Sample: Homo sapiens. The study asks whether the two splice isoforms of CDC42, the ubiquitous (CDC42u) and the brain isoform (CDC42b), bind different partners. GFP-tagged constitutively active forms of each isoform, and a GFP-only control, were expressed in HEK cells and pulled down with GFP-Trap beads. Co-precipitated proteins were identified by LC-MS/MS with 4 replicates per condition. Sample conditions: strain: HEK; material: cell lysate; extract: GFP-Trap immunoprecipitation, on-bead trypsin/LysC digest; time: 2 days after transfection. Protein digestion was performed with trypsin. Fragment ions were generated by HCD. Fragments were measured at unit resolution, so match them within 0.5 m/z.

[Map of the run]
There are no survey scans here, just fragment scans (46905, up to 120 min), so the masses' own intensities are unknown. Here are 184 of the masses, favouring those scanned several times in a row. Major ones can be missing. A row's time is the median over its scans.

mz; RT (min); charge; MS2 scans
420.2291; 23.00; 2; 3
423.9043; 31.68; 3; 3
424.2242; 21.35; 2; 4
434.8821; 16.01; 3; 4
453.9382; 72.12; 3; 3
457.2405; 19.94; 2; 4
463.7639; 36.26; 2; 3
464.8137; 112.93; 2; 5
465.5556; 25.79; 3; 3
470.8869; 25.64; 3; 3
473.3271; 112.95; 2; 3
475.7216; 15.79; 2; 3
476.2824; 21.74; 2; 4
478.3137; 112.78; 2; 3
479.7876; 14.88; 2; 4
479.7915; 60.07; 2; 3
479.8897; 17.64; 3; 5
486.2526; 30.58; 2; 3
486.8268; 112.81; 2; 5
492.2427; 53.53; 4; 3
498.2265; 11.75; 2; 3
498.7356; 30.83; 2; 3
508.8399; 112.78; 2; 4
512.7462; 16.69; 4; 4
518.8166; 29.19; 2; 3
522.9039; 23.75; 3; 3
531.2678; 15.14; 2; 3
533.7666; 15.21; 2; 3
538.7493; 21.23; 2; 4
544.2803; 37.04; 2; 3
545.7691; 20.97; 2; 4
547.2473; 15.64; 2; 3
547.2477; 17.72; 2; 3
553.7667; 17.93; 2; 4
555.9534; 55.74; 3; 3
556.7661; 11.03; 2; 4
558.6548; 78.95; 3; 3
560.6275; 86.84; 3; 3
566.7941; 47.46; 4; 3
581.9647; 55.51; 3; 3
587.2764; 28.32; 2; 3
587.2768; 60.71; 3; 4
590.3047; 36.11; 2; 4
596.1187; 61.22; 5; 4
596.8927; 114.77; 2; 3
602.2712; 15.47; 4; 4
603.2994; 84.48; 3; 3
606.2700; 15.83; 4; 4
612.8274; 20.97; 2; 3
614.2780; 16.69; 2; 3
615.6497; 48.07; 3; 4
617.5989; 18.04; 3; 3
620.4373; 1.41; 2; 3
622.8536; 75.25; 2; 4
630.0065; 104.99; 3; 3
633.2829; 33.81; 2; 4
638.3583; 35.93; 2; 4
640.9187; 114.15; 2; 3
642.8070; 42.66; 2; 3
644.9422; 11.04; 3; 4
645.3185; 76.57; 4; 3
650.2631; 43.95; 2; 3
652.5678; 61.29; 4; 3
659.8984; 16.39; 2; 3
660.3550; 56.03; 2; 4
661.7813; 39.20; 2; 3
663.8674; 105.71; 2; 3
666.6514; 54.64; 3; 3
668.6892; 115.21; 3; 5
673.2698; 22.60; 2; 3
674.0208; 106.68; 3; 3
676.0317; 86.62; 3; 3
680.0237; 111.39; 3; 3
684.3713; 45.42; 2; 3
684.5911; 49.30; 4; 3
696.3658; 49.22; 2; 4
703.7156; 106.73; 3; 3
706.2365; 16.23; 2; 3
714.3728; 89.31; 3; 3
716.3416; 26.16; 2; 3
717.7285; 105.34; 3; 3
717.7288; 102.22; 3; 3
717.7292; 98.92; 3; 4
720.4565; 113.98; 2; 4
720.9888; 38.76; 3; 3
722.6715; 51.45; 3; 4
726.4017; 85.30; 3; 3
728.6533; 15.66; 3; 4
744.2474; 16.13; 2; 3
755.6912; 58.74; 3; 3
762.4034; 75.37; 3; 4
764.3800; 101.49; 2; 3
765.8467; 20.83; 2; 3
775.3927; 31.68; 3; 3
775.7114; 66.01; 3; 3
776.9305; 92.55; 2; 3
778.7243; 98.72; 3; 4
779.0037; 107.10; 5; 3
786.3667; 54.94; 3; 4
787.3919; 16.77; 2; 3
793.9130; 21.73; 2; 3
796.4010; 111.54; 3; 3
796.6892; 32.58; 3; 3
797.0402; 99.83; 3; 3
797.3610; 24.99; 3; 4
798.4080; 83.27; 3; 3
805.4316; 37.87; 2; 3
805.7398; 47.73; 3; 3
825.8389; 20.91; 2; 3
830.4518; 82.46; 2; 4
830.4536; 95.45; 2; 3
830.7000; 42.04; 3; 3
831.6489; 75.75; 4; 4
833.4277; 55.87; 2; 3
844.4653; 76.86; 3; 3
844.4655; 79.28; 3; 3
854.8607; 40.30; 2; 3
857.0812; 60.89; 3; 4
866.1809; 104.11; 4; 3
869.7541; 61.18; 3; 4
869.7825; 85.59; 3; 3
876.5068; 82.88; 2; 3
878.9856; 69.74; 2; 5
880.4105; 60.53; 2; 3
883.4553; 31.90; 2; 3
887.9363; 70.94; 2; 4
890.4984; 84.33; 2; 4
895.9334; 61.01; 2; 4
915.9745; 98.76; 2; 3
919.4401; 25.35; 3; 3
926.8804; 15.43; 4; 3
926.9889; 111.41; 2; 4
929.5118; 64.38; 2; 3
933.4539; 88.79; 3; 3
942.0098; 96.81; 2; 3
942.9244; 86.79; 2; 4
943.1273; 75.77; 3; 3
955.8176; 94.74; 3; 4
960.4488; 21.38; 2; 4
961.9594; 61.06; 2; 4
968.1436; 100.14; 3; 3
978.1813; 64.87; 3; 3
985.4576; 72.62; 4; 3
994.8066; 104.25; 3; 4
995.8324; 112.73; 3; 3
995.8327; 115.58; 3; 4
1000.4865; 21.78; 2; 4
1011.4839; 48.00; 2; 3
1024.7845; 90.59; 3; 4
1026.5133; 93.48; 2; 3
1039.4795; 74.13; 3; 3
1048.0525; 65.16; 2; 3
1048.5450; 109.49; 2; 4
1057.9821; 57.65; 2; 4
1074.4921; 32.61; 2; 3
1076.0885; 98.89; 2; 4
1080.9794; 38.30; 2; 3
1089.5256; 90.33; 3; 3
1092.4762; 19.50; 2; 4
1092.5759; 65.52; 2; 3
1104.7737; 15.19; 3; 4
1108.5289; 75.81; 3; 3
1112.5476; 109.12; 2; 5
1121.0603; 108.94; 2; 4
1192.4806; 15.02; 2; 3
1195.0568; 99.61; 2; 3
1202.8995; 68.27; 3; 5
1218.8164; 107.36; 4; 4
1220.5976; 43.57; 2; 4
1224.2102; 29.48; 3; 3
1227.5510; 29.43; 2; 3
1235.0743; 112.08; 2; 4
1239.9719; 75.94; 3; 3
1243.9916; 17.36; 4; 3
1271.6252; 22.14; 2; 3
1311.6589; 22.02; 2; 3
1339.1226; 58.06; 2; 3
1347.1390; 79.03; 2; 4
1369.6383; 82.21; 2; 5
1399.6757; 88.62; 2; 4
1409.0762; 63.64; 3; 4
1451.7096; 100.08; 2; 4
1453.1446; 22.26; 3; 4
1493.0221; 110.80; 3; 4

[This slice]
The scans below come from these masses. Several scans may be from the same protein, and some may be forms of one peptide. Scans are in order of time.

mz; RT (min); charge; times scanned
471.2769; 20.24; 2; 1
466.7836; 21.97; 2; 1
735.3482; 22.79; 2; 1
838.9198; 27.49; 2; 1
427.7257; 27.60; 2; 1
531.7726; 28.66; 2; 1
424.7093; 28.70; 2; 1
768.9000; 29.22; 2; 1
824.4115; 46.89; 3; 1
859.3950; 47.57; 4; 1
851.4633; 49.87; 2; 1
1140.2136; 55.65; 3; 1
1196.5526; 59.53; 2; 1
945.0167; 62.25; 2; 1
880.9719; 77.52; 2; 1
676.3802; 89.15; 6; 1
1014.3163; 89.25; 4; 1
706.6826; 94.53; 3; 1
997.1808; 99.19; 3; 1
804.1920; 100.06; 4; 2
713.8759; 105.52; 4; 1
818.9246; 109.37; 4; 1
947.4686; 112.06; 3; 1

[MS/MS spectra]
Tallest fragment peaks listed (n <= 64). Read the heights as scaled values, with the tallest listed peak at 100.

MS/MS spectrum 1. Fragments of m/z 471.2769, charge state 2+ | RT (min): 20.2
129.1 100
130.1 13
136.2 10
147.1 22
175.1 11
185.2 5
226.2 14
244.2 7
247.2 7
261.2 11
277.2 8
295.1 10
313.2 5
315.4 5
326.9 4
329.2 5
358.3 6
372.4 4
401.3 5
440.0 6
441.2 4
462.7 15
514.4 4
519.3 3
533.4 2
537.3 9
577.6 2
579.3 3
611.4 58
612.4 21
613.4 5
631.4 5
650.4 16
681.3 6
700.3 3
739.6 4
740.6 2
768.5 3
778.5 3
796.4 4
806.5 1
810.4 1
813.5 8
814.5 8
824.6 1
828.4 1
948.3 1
Sequence: KYIYLNK
Match confidence: confident, 99%
Source protein: Ectonucleotide pyrophosphatase/phosphodiesterase family member 1 (ENPP1, P22413)
What each peak is: 147.1 y1; 261.2 y2; 537.3 y4; 650.4 y5; 813.5 y6; 681.3 b5; 129.1 y1-H2O; 244.2 y2-NH3; 519.3 y4-H2O; 796.4 y6-NH3; 778.5 b6-NH3; 136.2 imm Y

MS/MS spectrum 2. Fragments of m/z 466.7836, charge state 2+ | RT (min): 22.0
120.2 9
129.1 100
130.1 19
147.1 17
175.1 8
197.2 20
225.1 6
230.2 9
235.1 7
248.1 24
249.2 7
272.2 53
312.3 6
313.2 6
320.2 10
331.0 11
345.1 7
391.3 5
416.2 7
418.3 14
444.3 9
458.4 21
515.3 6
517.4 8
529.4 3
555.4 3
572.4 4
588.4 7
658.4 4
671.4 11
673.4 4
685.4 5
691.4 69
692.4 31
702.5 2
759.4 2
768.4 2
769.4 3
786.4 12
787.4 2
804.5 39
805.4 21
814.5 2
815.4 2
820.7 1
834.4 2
Sequence: KICAVGITK
Match confidence: probable, 90%
Source protein: Exportin-2 (CSE1L, P55060)
What each peak is: 147.1 y1; 248.1 y2; 418.3 y4; 517.4 y5; 588.4 y6; 691.4 y7; 804.5 y8; 345.1 b3; 416.2 b4; 515.3 b5; 572.4 b6; 685.4 b7; 786.4 b8; 129.1 y1-H2O; 230.2 y2-H2O; 673.4 y7-H2O; 225.1 b2-NH3; 555.4 b6-NH3; 768.4 b8-H2O; 769.4 b8-NH3; 692.4 y7 M+1; 805.4 y8 M+1

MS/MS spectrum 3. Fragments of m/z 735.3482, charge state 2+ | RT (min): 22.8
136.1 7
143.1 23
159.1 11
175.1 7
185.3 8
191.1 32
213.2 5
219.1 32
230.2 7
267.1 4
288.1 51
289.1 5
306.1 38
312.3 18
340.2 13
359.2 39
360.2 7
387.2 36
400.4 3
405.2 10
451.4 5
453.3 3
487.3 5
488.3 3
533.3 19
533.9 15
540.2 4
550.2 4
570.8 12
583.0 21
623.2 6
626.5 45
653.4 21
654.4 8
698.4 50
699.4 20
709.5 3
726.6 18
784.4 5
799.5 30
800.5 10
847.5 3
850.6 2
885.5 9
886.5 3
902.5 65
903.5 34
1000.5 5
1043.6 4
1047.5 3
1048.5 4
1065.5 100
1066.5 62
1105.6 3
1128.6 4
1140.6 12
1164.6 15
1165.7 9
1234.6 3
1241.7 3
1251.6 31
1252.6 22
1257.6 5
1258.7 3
Sequence: SMSVYCTPNKPSR
Match confidence: probable, 90%
Source protein: Sarcoplasmic/endoplasmic reticulum calcium ATPase 2 (ATP2A2, P16615)
What each peak is: 175.1 y1; 359.2 y3; 487.3 y4; 698.4 y6; 799.5 y7; 400.4 y7²⁺; 902.5 y8; 1065.5 y9; 533.3 y9²⁺; 1164.6 y10; 583.0 y10²⁺; 1251.6 y11; 626.5 y11²⁺; 219.1 b2; 306.1 b3; 405.2 b4; 885.5 y8-NH3; 1047.5 y9-H2O; 1048.5 y9-NH3; 1234.6 y11-NH3; 288.1 b3-H2O; 387.2 b4-H2O; 550.2 b5-H2O; 653.4 b6-H2O; 191.1 a2; 540.2 a5; 726.6 parent-H2O²⁺; 136.1 imm Y; 360.2 y3 M+1; 654.4 b6-H2O M+1; 699.4 y6 M+1; 800.5 y7 M+1; 886.5 y8-NH3 M+1; 903.5 y8 M+1; 1066.5 y9 M+1; 1165.7 y10 M+1; 1252.6 y11 M+1

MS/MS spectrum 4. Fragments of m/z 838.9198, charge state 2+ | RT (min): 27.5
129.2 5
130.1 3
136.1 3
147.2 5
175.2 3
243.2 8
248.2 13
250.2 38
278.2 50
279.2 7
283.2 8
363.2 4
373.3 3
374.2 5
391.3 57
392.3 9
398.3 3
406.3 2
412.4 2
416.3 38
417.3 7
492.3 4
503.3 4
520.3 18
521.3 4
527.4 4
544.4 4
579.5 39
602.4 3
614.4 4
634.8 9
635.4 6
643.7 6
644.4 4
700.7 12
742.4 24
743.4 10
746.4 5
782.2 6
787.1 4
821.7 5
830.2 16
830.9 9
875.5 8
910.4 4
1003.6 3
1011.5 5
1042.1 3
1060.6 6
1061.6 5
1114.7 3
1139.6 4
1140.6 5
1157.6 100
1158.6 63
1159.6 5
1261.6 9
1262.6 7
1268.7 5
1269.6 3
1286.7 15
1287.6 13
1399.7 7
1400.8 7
Sequence: NYLEPGKECVQPATK
Match confidence: probable, 90%
Source protein: Sarcoplasmic/endoplasmic reticulum calcium ATPase 2 (ATP2A2, P16615)
What each peak is: 147.2 y1; 248.2 y2; 416.3 y4; 544.4 y5; 746.4 y7; 875.5 y8; 1003.6 y9; 1060.6 y10; 1157.6 y11; 579.5 y11²⁺; 1286.7 y12; 1399.7 y13; 700.7 y13²⁺; 278.2 b2; 391.3 b3; 520.3 b4; 1261.6 b11; 129.2 y1-H2O; 398.3 y4-H2O; 527.4 y5-NH3; 1139.6 y11-H2O; 1140.6 y11-NH3; 1268.7 y12-H2O; 634.8 y12-H2O²⁺; 373.3 b3-H2O; 374.2 b3-NH3; 503.3 b4-NH3; 250.2 a2; 363.2 a3; 492.3 a4; 830.2 parent-H2O²⁺; 830.9 parent-NH3²⁺; 136.1 imm Y; 392.3 b3 M+1; 417.3 y4 M+1; 521.3 b4 M+1; 1061.6 y10 M+1; 1158.6 y11 M+1; 1262.6 b11 M+1; 1287.6 y12 M+1; 1400.8 y13 M+1

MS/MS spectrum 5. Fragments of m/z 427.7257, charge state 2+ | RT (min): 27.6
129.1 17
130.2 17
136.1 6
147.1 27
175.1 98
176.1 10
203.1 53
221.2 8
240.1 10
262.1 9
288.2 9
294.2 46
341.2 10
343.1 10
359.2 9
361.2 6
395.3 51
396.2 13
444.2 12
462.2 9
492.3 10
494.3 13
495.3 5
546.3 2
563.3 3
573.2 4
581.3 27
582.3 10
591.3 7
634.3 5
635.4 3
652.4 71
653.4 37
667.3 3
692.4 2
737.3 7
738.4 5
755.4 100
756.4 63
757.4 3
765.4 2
Sequence: VCASVTFK
Match confidence: probable, 90%
Source protein: Exportin-2 (CSE1L, P55060)
What each peak is: 147.1 y1; 294.2 y2; 395.3 y3; 494.3 y4; 581.3 y5; 652.4 y6; 755.4 y7; 203.1 b2; 361.2 b4; 129.1 y1-H2O; 563.3 y5-H2O; 634.3 y6-H2O; 737.3 y7-H2O; 343.1 b4-H2O; 175.1 a2; 396.2 y3 M+1; 495.3 y4 M+1; 582.3 y5 M+1; 653.4 y6 M+1; 756.4 y7 M+1

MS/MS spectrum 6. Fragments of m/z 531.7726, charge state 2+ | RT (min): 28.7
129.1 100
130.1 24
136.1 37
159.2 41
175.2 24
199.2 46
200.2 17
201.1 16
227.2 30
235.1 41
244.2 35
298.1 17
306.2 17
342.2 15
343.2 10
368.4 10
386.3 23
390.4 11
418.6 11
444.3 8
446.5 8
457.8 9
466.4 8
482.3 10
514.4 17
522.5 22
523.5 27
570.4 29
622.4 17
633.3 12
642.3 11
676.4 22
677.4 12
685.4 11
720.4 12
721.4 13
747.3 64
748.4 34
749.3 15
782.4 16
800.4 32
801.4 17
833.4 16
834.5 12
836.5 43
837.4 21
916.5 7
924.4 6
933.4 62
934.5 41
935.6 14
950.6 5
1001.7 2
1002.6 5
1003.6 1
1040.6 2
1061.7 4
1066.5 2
Sequence: KEKQQDMR
Match confidence: likely, 80%
Source protein: Golgin subfamily A member 8T (GOLGA8T, H3BQL2) (or a close relative), if the peptide is right
What each peak is: 175.2 y1; 306.2 y2; 934.5 y7; 386.3 b3; 514.4 b4; 642.3 b5; 916.5 y7-H2O; 368.4 b3-H2O; 935.6 y7 M+1

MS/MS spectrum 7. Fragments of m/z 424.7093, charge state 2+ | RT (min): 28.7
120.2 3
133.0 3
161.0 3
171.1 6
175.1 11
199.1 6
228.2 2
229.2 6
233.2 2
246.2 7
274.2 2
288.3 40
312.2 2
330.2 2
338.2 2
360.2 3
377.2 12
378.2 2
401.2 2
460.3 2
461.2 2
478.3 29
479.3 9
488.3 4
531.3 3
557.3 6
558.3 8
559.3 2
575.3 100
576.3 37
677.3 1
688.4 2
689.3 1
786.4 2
Sequence: GCIPTMAR
Match confidence: probable, 90%
Source protein: Mitochondrial 2-oxoglutarate/malate carrier protein (SLC25A11, Q02978)
What each peak is: 175.1 y1; 377.2 y3; 478.3 y4; 575.3 y5; 288.3 y5²⁺; 688.4 y6; 161.0 b2; 228.2 y2-H2O; 229.2 y2-NH3; 360.2 y3-NH3; 460.3 y4-H2O; 557.3 y5-H2O; 558.3 y5-NH3; 133.0 a2; 378.2 y3 M+1; 479.3 y4 M+1; 559.3 y5-NH3 M+1; 576.3 y5 M+1; 689.3 y6 M+1

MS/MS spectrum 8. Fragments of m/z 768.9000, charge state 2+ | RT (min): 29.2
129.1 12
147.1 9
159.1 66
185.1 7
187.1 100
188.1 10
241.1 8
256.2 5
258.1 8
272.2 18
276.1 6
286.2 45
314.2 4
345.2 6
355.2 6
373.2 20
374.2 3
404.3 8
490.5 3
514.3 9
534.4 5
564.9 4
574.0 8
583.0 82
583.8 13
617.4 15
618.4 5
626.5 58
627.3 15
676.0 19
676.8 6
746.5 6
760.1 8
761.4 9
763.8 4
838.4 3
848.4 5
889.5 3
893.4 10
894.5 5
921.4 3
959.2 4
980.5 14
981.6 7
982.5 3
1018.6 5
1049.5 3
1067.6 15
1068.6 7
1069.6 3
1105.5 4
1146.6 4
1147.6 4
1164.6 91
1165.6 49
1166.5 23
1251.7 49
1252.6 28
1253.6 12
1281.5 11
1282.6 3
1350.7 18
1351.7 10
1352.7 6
Sequence: VSVSTQAGHRHETK
Match confidence: probable, 85%
Source protein: Synaptotagmin-8 (SYT8, Q8NBV8)
What each peak is: 147.1 y1; 514.3 y4; 1164.6 y10; 583.0 y10²⁺; 1251.7 y11; 626.5 y11²⁺; 1350.7 y12; 676.0 y12²⁺; 187.1 b2; 286.2 b3; 373.2 b4; 129.1 y1-H2O; 1146.6 y10-H2O; 574.0 y10-H2O²⁺; 617.4 y11-H2O²⁺; 355.2 b4-H2O; 159.1 a2; 258.1 a3; 345.2 a4; 760.1 parent-H2O²⁺; 374.2 b4 M+1; 1165.6 y10 M+1; 1252.6 y11 M+1; 1351.7 y12 M+1

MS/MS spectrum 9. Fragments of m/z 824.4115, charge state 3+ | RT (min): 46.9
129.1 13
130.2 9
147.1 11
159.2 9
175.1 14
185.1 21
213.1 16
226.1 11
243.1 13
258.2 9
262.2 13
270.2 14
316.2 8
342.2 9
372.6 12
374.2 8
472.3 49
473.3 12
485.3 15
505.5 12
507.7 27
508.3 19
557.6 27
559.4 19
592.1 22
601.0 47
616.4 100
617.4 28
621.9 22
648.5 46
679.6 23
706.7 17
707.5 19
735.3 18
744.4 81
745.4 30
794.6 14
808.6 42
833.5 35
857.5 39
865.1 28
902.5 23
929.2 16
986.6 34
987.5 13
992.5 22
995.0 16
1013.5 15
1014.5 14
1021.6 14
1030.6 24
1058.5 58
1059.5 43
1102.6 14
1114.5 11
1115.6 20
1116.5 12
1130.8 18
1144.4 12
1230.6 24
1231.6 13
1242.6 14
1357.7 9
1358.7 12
Sequence: EENLQENSQEVGTYMLLKFAK
Match confidence: probable, 85%
Source protein: Alanine--glyoxylate aminotransferase 2, mitochondrial (AGXT2, Q9BYV1)
What each peak is: 147.1 y1; 1013.5 y8; 1114.5 y9; 865.1 y15²⁺; 857.5 b7; 601.0 b10²⁺; 1357.7 b12; 679.6 b12²⁺; 129.1 y1-H2O; 833.5 y7-NH3

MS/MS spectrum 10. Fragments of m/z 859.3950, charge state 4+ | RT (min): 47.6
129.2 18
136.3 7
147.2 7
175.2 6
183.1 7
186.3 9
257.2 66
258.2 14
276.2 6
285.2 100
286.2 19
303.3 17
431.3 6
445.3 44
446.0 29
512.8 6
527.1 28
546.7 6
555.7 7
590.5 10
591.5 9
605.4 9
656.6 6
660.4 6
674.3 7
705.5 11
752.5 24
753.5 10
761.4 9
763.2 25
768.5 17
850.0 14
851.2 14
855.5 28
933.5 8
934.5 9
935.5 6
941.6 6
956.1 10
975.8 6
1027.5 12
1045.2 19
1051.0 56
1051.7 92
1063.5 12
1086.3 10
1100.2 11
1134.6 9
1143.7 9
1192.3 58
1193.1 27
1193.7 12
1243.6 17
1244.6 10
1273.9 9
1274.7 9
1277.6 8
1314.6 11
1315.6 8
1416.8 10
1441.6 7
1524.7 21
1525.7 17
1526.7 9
Sequence: HFPEAGIHYPDSTTGDGKPLATDYNGNCSLEK
Match confidence: probable, 90%
Source protein: NADH dehydrogenase [ubiquinone] 1 alpha subcomplex subunit 10, mitochondrial (NDUFA10, O95299)
What each peak is: 147.2 y1; 276.2 y2; 1027.5 y9; 1243.6 y11; 1314.6 y12; 1524.7 y14; 855.5 y16²⁺; 941.6 y18²⁺; 1086.3 y21²⁺; 1143.7 y22²⁺; 1192.3 y23²⁺; 1273.9 y24²⁺; 975.8 y28³⁺; 1051.0 y30³⁺; 1100.2 y31³⁺; 285.2 b2; 752.5 b7; 445.3 b8²⁺; 527.1 b9²⁺; 956.1 b18²⁺; 129.2 y1-H2O; 1134.6 y22-H2O²⁺; 257.2 a2; 763.2 y14²⁺ or y22³⁺; 136.3 imm Y; 753.5 b7 M+1; 1244.6 y11 M+1; 1315.6 y12 M+1; 1525.7 y14 M+1

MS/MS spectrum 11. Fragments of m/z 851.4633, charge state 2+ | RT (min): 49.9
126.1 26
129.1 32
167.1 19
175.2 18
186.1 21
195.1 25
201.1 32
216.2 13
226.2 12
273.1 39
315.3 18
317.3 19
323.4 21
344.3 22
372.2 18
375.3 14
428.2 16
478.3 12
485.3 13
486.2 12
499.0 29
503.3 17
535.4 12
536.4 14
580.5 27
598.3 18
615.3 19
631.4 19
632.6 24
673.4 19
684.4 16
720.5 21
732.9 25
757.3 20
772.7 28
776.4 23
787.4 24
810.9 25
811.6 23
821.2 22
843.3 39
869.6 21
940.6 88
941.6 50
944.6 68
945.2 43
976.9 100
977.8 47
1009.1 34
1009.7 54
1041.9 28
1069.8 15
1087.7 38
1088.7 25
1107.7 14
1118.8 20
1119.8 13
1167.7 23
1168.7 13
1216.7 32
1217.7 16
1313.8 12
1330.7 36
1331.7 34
Sequence: SANVNEFPVLKADGIK
Match confidence: confident, 99%
Source protein: Exportin-2 (CSE1L, P55060)
What each peak is: 317.3 y3; 503.3 y5; 631.4 y6; 940.6 y9; 1087.7 y10; 1216.7 y11; 1330.7 y12; 772.7 y14²⁺; 273.1 b3; 372.2 b4; 615.3 b6; 129.1 y1-H2O; 485.3 y5-H2O; 598.3 b6-NH3; 344.3 a4; 941.6 y9 M+1; 1088.7 y10 M+1; 1217.7 y11 M+1; 1331.7 y12 M+1

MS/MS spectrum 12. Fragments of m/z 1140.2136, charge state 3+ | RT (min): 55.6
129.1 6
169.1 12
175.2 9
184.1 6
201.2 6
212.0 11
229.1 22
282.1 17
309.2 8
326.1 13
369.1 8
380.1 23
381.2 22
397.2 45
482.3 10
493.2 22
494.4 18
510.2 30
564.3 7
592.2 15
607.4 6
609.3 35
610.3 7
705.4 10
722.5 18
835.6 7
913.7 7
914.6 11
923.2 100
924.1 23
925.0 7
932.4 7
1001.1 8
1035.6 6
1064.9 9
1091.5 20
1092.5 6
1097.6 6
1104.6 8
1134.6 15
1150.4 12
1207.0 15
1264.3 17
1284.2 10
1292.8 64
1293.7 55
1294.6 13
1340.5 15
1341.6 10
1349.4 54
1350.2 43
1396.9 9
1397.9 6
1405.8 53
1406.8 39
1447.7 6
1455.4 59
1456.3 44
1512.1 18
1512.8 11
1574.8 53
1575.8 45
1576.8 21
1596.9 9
Sequence: NNPAIVIIGNNGQIHYDHQNDGASQALASCQR
Match confidence: probable, 90%
Source protein: Protein ERGIC-53 (LMAN1, P49257)
What each peak is: 175.2 y1; 493.2 y4; 564.3 y5; 1091.5 y11; 932.4 y17²⁺; 1001.1 y18²⁺; 1150.4 y21²⁺; 1207.0 y22²⁺; 1264.3 y23²⁺; 1292.8 y24²⁺; 1349.4 y25²⁺; 1405.8 y26²⁺; 1455.4 y27²⁺; 1512.1 y28²⁺; 229.1 b2; 326.1 b3; 397.2 b4; 510.2 b5; 609.3 b6; 722.5 b7; 835.6 b8; 212.0 b2-NH3; 309.2 b3-NH3; 380.1 b4-NH3; 592.2 b6-NH3; 201.2 a2; 369.1 a4; 482.3 a5 or y9²⁺; 705.4 b7-NH3 or y19³⁺; 1134.6 parent-H2O³⁺; 610.3 b6 M+1; 1092.5 y11 M+1

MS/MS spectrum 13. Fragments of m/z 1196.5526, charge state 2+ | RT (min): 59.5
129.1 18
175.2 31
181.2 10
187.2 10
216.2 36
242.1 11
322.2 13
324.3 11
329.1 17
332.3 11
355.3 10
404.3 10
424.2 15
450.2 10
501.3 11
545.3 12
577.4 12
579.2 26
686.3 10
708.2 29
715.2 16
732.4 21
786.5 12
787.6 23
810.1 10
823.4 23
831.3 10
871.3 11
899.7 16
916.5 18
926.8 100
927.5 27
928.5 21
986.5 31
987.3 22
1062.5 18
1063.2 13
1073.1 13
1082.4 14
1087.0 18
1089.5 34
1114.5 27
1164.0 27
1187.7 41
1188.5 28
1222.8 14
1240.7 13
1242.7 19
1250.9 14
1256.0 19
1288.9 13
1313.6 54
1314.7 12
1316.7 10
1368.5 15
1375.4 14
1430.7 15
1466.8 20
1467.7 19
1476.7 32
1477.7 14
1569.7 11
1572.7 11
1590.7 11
Sequence: SQICDNAALYAQKYDEEFQR
Match confidence: probable, 90%
Source protein: Exportin-2 (CSE1L, P55060)
What each peak is: 175.2 y1; 450.2 y3; 579.2 y4; 823.4 y6; 986.5 y7; 1114.5 y8; 1242.7 y9; 1313.6 y10; 1476.7 y11; 216.2 b2; 329.1 b3; 732.4 b7; 916.5 b9; 1569.7 b14; 1062.5 b10-NH3; 404.3 a4; 1187.7 parent-H2O²⁺; 1314.7 y10 M+1; 1477.7 y11 M+1

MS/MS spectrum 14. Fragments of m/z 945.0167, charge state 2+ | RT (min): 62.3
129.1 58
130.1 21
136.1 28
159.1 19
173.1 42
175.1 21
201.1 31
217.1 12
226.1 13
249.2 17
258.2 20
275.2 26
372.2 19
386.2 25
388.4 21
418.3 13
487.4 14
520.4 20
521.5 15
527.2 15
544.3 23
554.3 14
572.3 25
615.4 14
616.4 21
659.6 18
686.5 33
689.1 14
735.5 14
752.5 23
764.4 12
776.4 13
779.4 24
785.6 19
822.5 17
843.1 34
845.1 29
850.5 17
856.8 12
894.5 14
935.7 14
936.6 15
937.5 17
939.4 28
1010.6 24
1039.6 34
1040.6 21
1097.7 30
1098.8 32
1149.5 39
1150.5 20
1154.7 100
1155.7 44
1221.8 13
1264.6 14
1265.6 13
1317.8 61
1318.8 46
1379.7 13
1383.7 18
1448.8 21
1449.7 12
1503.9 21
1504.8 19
Sequence: SIGQWYGPNTVAQVLKK
Match confidence: confident, 99%
Source protein: Cysteine protease ATG4B (ATG4B, Q9Y4P1)
What each peak is: 275.2 y2; 388.4 y3; 487.4 y4; 615.4 y5; 686.5 y6; 785.6 y7; 1097.7 y10; 1154.7 y11; 1317.8 y12; 659.6 y12²⁺; 1503.9 y13; 752.5 y13²⁺; 845.1 y15²⁺; 201.1 b2; 258.2 b3; 386.2 b4; 572.3 b5; 735.5 b6; 129.1 y1-H2O; 554.3 b5-H2O; 173.1 a2; 544.3 a5; 764.4 a7; 136.1 imm Y; 159.1 imm W; 1155.7 y11 M+1; 1318.8 y12 M+1; 1504.8 y13 M+1

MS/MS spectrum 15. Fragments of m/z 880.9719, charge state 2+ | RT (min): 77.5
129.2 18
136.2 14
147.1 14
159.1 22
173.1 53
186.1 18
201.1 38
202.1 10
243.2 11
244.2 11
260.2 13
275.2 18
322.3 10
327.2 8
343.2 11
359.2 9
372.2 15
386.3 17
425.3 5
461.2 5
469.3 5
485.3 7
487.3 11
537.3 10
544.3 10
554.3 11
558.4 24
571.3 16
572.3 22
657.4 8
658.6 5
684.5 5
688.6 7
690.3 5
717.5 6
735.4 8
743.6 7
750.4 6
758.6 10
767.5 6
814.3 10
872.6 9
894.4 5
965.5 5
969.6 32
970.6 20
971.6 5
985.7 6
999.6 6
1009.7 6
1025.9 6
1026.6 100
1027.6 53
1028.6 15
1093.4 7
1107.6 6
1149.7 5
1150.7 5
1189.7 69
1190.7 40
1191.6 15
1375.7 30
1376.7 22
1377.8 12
Compared with scan 14, the neutral mass is about 128.09 Da lighter. Shared peaks include that scan's b2, b4, b5 and b6. Moved by the same mass: scan 14's y2 to 147.1 (y1 here), y3 to 260.2 (y2 here), y4 to 359.2 (y3 here), y5 to 487.3 (y4 here), y6 to 558.4 (y5 here).
Sequence: SIGQWYGPNTVAQVLK
Match confidence: confident, 99%
Source protein: Cysteine protease ATG4B (ATG4B, Q9Y4P1)
What each peak is: 147.1 y1; 260.2 y2; 359.2 y3; 487.3 y4; 558.4 y5; 657.4 y6; 758.6 y7; 969.6 y9; 485.3 y9²⁺; 1026.6 y10; 1189.7 y11; 1375.7 y12; 688.6 y12²⁺; 201.1 b2; 386.3 b4; 572.3 b5; 735.4 b6; 129.2 y1-H2O; 243.2 y2-NH3; 469.3 y4-H2O; 1009.7 y10-NH3; 554.3 b5-H2O; 717.5 b6-H2O; 173.1 a2; 544.3 a5; 136.2 imm Y; 159.1 imm W; 970.6 y9 M+1; 1027.6 y10 M+1; 1190.7 y11 M+1; 1376.7 y12 M+1

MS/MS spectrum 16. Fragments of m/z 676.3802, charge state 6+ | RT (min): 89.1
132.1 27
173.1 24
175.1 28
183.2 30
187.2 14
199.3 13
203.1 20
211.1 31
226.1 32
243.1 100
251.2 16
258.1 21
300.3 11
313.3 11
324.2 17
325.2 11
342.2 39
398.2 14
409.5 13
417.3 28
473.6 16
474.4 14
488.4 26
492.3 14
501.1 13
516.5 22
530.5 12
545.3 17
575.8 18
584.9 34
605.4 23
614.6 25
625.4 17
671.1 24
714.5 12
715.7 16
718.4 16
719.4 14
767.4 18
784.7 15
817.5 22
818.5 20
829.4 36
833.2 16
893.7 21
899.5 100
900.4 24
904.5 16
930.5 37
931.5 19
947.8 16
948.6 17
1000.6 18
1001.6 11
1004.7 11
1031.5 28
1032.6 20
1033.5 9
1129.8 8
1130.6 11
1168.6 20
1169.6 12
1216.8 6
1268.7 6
Sequence: NQVPKEHLLVSIPLLINHLQAESIVVHTYAAHALER
Match confidence: confident, 99%
Source protein: Exportin-2 (CSE1L, P55060)
What each peak is: 175.1 y1; 488.4 y4; 625.4 y5; 313.3 y5²⁺; 767.4 y7; 930.5 y8; 1031.5 y9; 516.5 y9²⁺; 1168.6 y10; 584.9 y10²⁺; 1004.7 y18²⁺; 1129.8 y20²⁺; 829.4 y22³⁺; 899.5 y24³⁺; 243.1 b2; 342.2 b3; 530.5 b9²⁺; 226.1 b2-NH3; 324.2 b3-H2O; 417.3 y3 or b7²⁺; 931.5 y8 M+1; 1032.6 y9 M+1; 1169.6 y10 M+1

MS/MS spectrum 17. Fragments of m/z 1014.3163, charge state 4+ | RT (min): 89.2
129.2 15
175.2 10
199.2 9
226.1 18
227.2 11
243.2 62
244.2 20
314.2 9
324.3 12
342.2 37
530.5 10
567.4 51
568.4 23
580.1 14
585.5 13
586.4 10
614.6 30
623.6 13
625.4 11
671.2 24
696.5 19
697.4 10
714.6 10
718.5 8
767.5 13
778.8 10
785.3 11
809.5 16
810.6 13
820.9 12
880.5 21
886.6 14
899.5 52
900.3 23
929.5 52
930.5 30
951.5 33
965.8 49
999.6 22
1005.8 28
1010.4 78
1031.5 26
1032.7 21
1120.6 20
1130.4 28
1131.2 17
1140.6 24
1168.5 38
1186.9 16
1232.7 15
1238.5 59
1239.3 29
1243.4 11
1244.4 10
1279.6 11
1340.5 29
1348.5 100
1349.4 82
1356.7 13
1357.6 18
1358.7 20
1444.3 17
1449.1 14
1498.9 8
Sequence: NQVPKEHLLVSIPLLINHLQAESIVVHTYAAHALER at M+1
Match confidence: likely, 80%
Source protein: Exportin-2 (CSE1L, P55060), if the peptide is right
What each peak is: 175.2 y1; 625.4 y5; 696.5 y6; 767.5 y7; 930.5 y8; 1031.5 y9; 1168.5 y10; 1130.4 y20²⁺; 1186.9 y21²⁺; 1243.4 y22²⁺; 1348.5 y24²⁺; 899.5 y24³⁺; 1238.5 y33³⁺; 243.2 b2; 342.2 b3; 567.4 b5; 530.5 b9²⁺; 580.1 b10²⁺; 623.6 b11²⁺; 1358.7 b12; 785.3 b14²⁺; 226.1 b2-NH3; 324.3 b3-H2O; 1140.6 b10-H2O; 314.2 a3; 929.5 b8-NH3 or b25³⁺; 568.4 b5 M+1; 697.4 y6 M+1; 1032.7 y9 M+1

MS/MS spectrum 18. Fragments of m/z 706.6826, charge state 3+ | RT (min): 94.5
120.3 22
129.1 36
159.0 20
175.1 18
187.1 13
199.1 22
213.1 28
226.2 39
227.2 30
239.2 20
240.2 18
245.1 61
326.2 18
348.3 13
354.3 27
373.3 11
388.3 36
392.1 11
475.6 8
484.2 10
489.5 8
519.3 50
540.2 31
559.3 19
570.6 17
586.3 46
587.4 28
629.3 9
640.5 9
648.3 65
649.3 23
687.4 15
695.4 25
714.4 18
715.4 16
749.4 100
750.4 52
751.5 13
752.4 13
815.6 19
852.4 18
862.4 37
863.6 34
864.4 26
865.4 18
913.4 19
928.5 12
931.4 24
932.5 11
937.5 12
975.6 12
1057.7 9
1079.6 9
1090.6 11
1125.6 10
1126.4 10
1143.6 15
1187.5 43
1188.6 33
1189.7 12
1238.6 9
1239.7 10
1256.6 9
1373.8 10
Sequence: EDFPQKWPDLLTEMVNR
Match confidence: confident, 99%
Source protein: Exportin-2 (CSE1L, P55060)
What each peak is: 175.1 y1; 388.3 y3; 519.3 y4; 648.3 y5; 749.4 y6; 862.4 y7; 975.6 y8; 1090.6 y9; 1187.5 y10; 1373.8 y11; 687.4 y11²⁺; 815.6 y13²⁺; 937.5 y15²⁺; 245.1 b2; 392.1 b3; 373.3 b6²⁺; 931.4 b7; 1143.6 b9; 1256.6 b10; 629.3 b10²⁺; 928.5 y15-H2O²⁺; 913.4 b7-H2O; 1238.6 b10-H2O; 159.0 imm W; 649.3 y5 M+1; 750.4 y6 M+1; 932.5 b7 M+1; 1188.6 y10 M+1

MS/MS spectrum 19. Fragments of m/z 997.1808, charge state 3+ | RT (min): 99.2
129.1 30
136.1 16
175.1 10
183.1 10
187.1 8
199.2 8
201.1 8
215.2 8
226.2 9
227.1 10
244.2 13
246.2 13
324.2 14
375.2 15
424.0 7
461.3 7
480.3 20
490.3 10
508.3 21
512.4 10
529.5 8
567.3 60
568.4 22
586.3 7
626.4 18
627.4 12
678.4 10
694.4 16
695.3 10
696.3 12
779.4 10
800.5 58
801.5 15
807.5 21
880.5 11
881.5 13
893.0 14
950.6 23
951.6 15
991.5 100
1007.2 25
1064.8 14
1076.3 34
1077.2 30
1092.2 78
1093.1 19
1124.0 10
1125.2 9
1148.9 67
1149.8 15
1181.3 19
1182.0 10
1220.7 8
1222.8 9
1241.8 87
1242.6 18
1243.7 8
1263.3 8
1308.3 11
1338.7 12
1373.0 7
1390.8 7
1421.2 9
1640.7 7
Sequence: EALGHWLGLLNADGWIGREQILGDEAR
Match confidence: confident, 99%
Source protein: Mannosyl-oligosaccharide glucosidase (MOGS, Q13724)
What each peak is: 175.1 y1; 246.2 y2; 375.2 y3; 490.3 y4; 800.5 y14²⁺; 950.6 y17²⁺; 1007.2 y18²⁺; 1092.2 y20²⁺; 1148.9 y21²⁺; 1241.8 y22²⁺; 201.1 b2; 508.3 b5; 694.4 b6; 807.5 b7; 1390.8 b13; 696.3 b13²⁺; 1308.3 b24²⁺; 1373.0 b25²⁺; 529.5 y5-H2O; 183.1 b2-H2O; 779.4 a7; 480.3 a5 or b9-H2O²⁺; 1338.7 y24²⁺ or y12-H2O; 991.5 parent-H2O³⁺

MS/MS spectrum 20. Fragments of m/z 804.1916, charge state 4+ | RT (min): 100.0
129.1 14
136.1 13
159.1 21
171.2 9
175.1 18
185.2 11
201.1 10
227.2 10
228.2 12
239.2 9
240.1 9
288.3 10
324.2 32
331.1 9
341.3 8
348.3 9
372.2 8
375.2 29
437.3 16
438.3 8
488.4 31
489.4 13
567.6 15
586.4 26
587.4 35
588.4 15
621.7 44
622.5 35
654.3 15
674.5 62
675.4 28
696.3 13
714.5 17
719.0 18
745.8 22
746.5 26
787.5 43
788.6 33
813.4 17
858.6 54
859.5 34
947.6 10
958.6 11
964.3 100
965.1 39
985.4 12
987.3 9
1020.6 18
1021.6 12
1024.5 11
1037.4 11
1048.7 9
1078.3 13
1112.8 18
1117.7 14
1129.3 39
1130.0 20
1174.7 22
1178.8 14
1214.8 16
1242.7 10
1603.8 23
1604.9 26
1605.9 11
Sequence: LTNLNVDRNHLEALPPEIGGCVALSVLSLR
Match confidence: probable, 90%
Source protein: Protein scribble homolog (SCRIB, Q14160)
What each peak is: 175.1 y1; 288.3 y2; 375.2 y3; 488.4 y4; 587.4 y5; 674.5 y6; 787.5 y7; 858.6 y8; 1117.7 y11; 1174.7 y12; 1603.8 b14; 964.3 b17²⁺; 1020.6 b18²⁺; 719.0 b20³⁺; 1129.3 b21²⁺; 1178.8 b22²⁺; 489.4 y4 M+1; 588.4 y5 M+1; 675.4 y6 M+1; 859.5 y8 M+1; 1604.9 b14 M+1

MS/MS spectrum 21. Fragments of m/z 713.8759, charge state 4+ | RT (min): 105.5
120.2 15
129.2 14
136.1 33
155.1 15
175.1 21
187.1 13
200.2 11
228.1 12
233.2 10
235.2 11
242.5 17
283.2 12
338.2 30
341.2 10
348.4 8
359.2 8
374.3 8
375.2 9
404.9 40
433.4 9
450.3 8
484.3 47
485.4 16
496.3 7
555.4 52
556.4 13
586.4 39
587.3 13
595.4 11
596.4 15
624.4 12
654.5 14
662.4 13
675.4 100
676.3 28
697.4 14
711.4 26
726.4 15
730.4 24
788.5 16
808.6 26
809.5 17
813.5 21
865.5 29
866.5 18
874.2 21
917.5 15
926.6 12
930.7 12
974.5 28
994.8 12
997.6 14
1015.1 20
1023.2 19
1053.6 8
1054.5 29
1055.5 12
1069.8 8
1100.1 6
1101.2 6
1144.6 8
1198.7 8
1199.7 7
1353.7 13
Sequence: FDDGQVPEHLLHALACLQGPGVAPVLR
Match confidence: probable, 90%
Source protein: DALR anticodon-binding domain-containing protein 3 (DALRD3, Q5D0E6)
What each peak is: 175.1 y1; 484.3 y4; 555.4 y5; 654.5 y6; 711.4 y7; 808.6 y8; 404.9 y8²⁺; 865.5 y9; 433.4 y9²⁺; 697.4 y14²⁺; 1353.7 y26²⁺; 730.4 b13²⁺; 874.2 b16²⁺; 930.7 b17²⁺; 994.8 b18²⁺; 1023.2 b19²⁺; 1100.1 b21²⁺; 813.5 b15-H2O²⁺; 235.2 a2; 485.4 y4 M+1; 556.4 y5 M+1; 809.5 y8 M+1; 866.5 y9 M+1

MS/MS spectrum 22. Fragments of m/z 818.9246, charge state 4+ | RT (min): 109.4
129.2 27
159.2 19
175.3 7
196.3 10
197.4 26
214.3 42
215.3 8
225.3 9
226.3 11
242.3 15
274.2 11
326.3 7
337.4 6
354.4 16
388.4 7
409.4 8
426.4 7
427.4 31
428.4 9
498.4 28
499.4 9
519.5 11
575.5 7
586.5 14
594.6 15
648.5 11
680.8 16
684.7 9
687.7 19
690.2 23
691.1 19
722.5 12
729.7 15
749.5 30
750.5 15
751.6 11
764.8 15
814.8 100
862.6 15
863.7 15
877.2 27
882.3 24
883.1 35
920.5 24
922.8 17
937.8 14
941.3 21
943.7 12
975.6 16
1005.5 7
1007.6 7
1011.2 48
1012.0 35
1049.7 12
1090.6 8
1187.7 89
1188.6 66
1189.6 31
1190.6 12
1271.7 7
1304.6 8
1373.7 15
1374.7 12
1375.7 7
Sequence: QLSDAISIIGREDFPQKWPDLLTEMVNR at M+1
Match confidence: likely, 75%
Competing matches: QLSDAISIIGR[Deamidated]EDFPQKWPDLLTEMVNR, unlikely, 5%
The extra dalton could be deamidation or an isotope peak.
Source protein: Exportin-2 (CSE1L, P55060)
What each peak is (best match): 175.3 y1; 388.4 y3; 519.5 y4; 648.5 y5; 749.5 y6; 862.6 y7; 975.6 y8; 1090.6 y9; 1187.7 y10; 594.6 y10²⁺; 1373.7 y11; 687.7 y11²⁺; 937.8 y15²⁺; 882.3 y22³⁺; 943.7 y24³⁺; 1011.2 y26³⁺; 242.3 b2; 225.3 b2-NH3; 426.4 b4-H2O; 427.4 b4-NH3; 877.2 b16-H2O²⁺; 214.3 a2; 159.2 imm W; 428.4 b4-NH3 M+1; 750.5 y6 M+1; 1188.6 y10 M+1; 1374.7 y11 M+1

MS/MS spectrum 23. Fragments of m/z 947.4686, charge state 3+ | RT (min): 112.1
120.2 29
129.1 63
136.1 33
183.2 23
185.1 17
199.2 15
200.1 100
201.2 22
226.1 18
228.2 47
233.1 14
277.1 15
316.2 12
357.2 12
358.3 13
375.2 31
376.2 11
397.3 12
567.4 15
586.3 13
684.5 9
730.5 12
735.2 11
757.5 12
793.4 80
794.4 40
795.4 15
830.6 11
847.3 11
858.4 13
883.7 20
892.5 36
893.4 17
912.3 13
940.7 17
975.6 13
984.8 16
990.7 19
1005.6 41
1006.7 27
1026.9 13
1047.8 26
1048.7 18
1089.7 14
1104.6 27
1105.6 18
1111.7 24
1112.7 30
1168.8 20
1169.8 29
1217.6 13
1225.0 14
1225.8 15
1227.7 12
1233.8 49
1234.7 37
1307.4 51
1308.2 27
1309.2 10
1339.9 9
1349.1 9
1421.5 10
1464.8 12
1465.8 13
Sequence: NLFEDQNTLTSICEKVIVPNMEFR
Match confidence: probable, 90%
Source protein: Exportin-2 (CSE1L, P55060)
What each peak is: 793.4 y6; 397.3 y6²⁺; 892.5 y7; 1005.6 y8; 1104.6 y9; 1464.8 y12; 883.7 y15²⁺; 990.7 y17²⁺; 1047.8 y18²⁺; 1111.7 y19²⁺; 1233.8 y21²⁺; 1307.4 y22²⁺; 228.2 b2; 375.2 b3; 357.2 b3-H2O; 358.3 b3-NH3; 200.1 a2; 120.2 imm F; 376.2 b3 M+1; 794.4 y6 M+1; 893.4 y7 M+1; 1006.7 y8 M+1; 1105.6 y9 M+1; 1465.8 y12 M+1

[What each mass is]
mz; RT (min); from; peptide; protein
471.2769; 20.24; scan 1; KYIYLNK; ENPP1
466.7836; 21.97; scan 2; KICAVGITK; CSE1L
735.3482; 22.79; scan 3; SMSVYCTPNKPSR; ATP2A2
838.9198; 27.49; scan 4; NYLEPGKECVQPATK; ATP2A2
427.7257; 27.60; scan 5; VCASVTFK; CSE1L
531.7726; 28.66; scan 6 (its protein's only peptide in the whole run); KEKQQDMR (uncertain); GOLGA8T (or a close relative), if the peptide is right (rests on one peptide)
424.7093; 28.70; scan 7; GCIPTMAR; SLC25A11
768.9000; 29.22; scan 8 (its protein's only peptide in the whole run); VSVSTQAGHRHETK; SYT8 (rests on one peptide)
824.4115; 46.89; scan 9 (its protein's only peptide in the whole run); EENLQENSQEVGTYMLLKFAK; AGXT2 (rests on one peptide)
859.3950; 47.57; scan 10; HFPEAGIHYPDSTTGDGKPLATDYNGNCSLEK; NDUFA10
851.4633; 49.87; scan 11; SANVNEFPVLKADGIK; CSE1L
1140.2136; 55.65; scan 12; NNPAIVIIGNNGQIHYDHQNDGASQALASCQR; LMAN1
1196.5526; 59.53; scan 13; SQICDNAALYAQKYDEEFQR; CSE1L
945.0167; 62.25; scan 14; SIGQWYGPNTVAQVLKK; ATG4B
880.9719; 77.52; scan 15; SIGQWYGPNTVAQVLK; ATG4B
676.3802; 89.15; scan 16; NQVPKEHLLVSIPLLINHLQAESIVVHTYAAHALER; CSE1L
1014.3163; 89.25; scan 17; NQVPKEHLLVSIPLLINHLQAESIVVHTYAAHALER at M+1 (uncertain); CSE1L, if the peptide is right
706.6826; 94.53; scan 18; EDFPQKWPDLLTEMVNR; CSE1L
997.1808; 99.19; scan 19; EALGHWLGLLNADGWIGREQILGDEAR; MOGS
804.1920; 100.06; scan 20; LTNLNVDRNHLEALPPEIGGCVALSVLSLR; SCRIB
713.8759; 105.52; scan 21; FDDGQVPEHLLHALACLQGPGVAPVLR; DALRD3
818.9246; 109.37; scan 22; QLSDAISIIGREDFPQKWPDLLTEMVNR at M+1 (uncertain); CSE1L
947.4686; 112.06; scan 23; NLFEDQNTLTSICEKVIVPNMEFR; CSE1L

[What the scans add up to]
- Scans 2, 5, 11, 13, 16, 18, 22 and 23: 8 peptides of Exportin-2 (CSE1L, P55060). These scans cover residues 60-67, 110-137, 269-288, 332-355, 471-486, 493-528 and 840-848 of its 971 residues. Scan 17 may belong here too.
- Scans 3 and 4: 2 peptides of Sarcoplasmic/endoplasmic reticulum calcium ATPase 2 (ATP2A2, P16615). These scans cover residues 493-505 and 989-1003 of its 1042 residues.
- Scans 14 and 15: 2 peptides of Cysteine protease ATG4B (ATG4B, Q9Y4P1). These scans cover residues 138-154 of its 393 residues.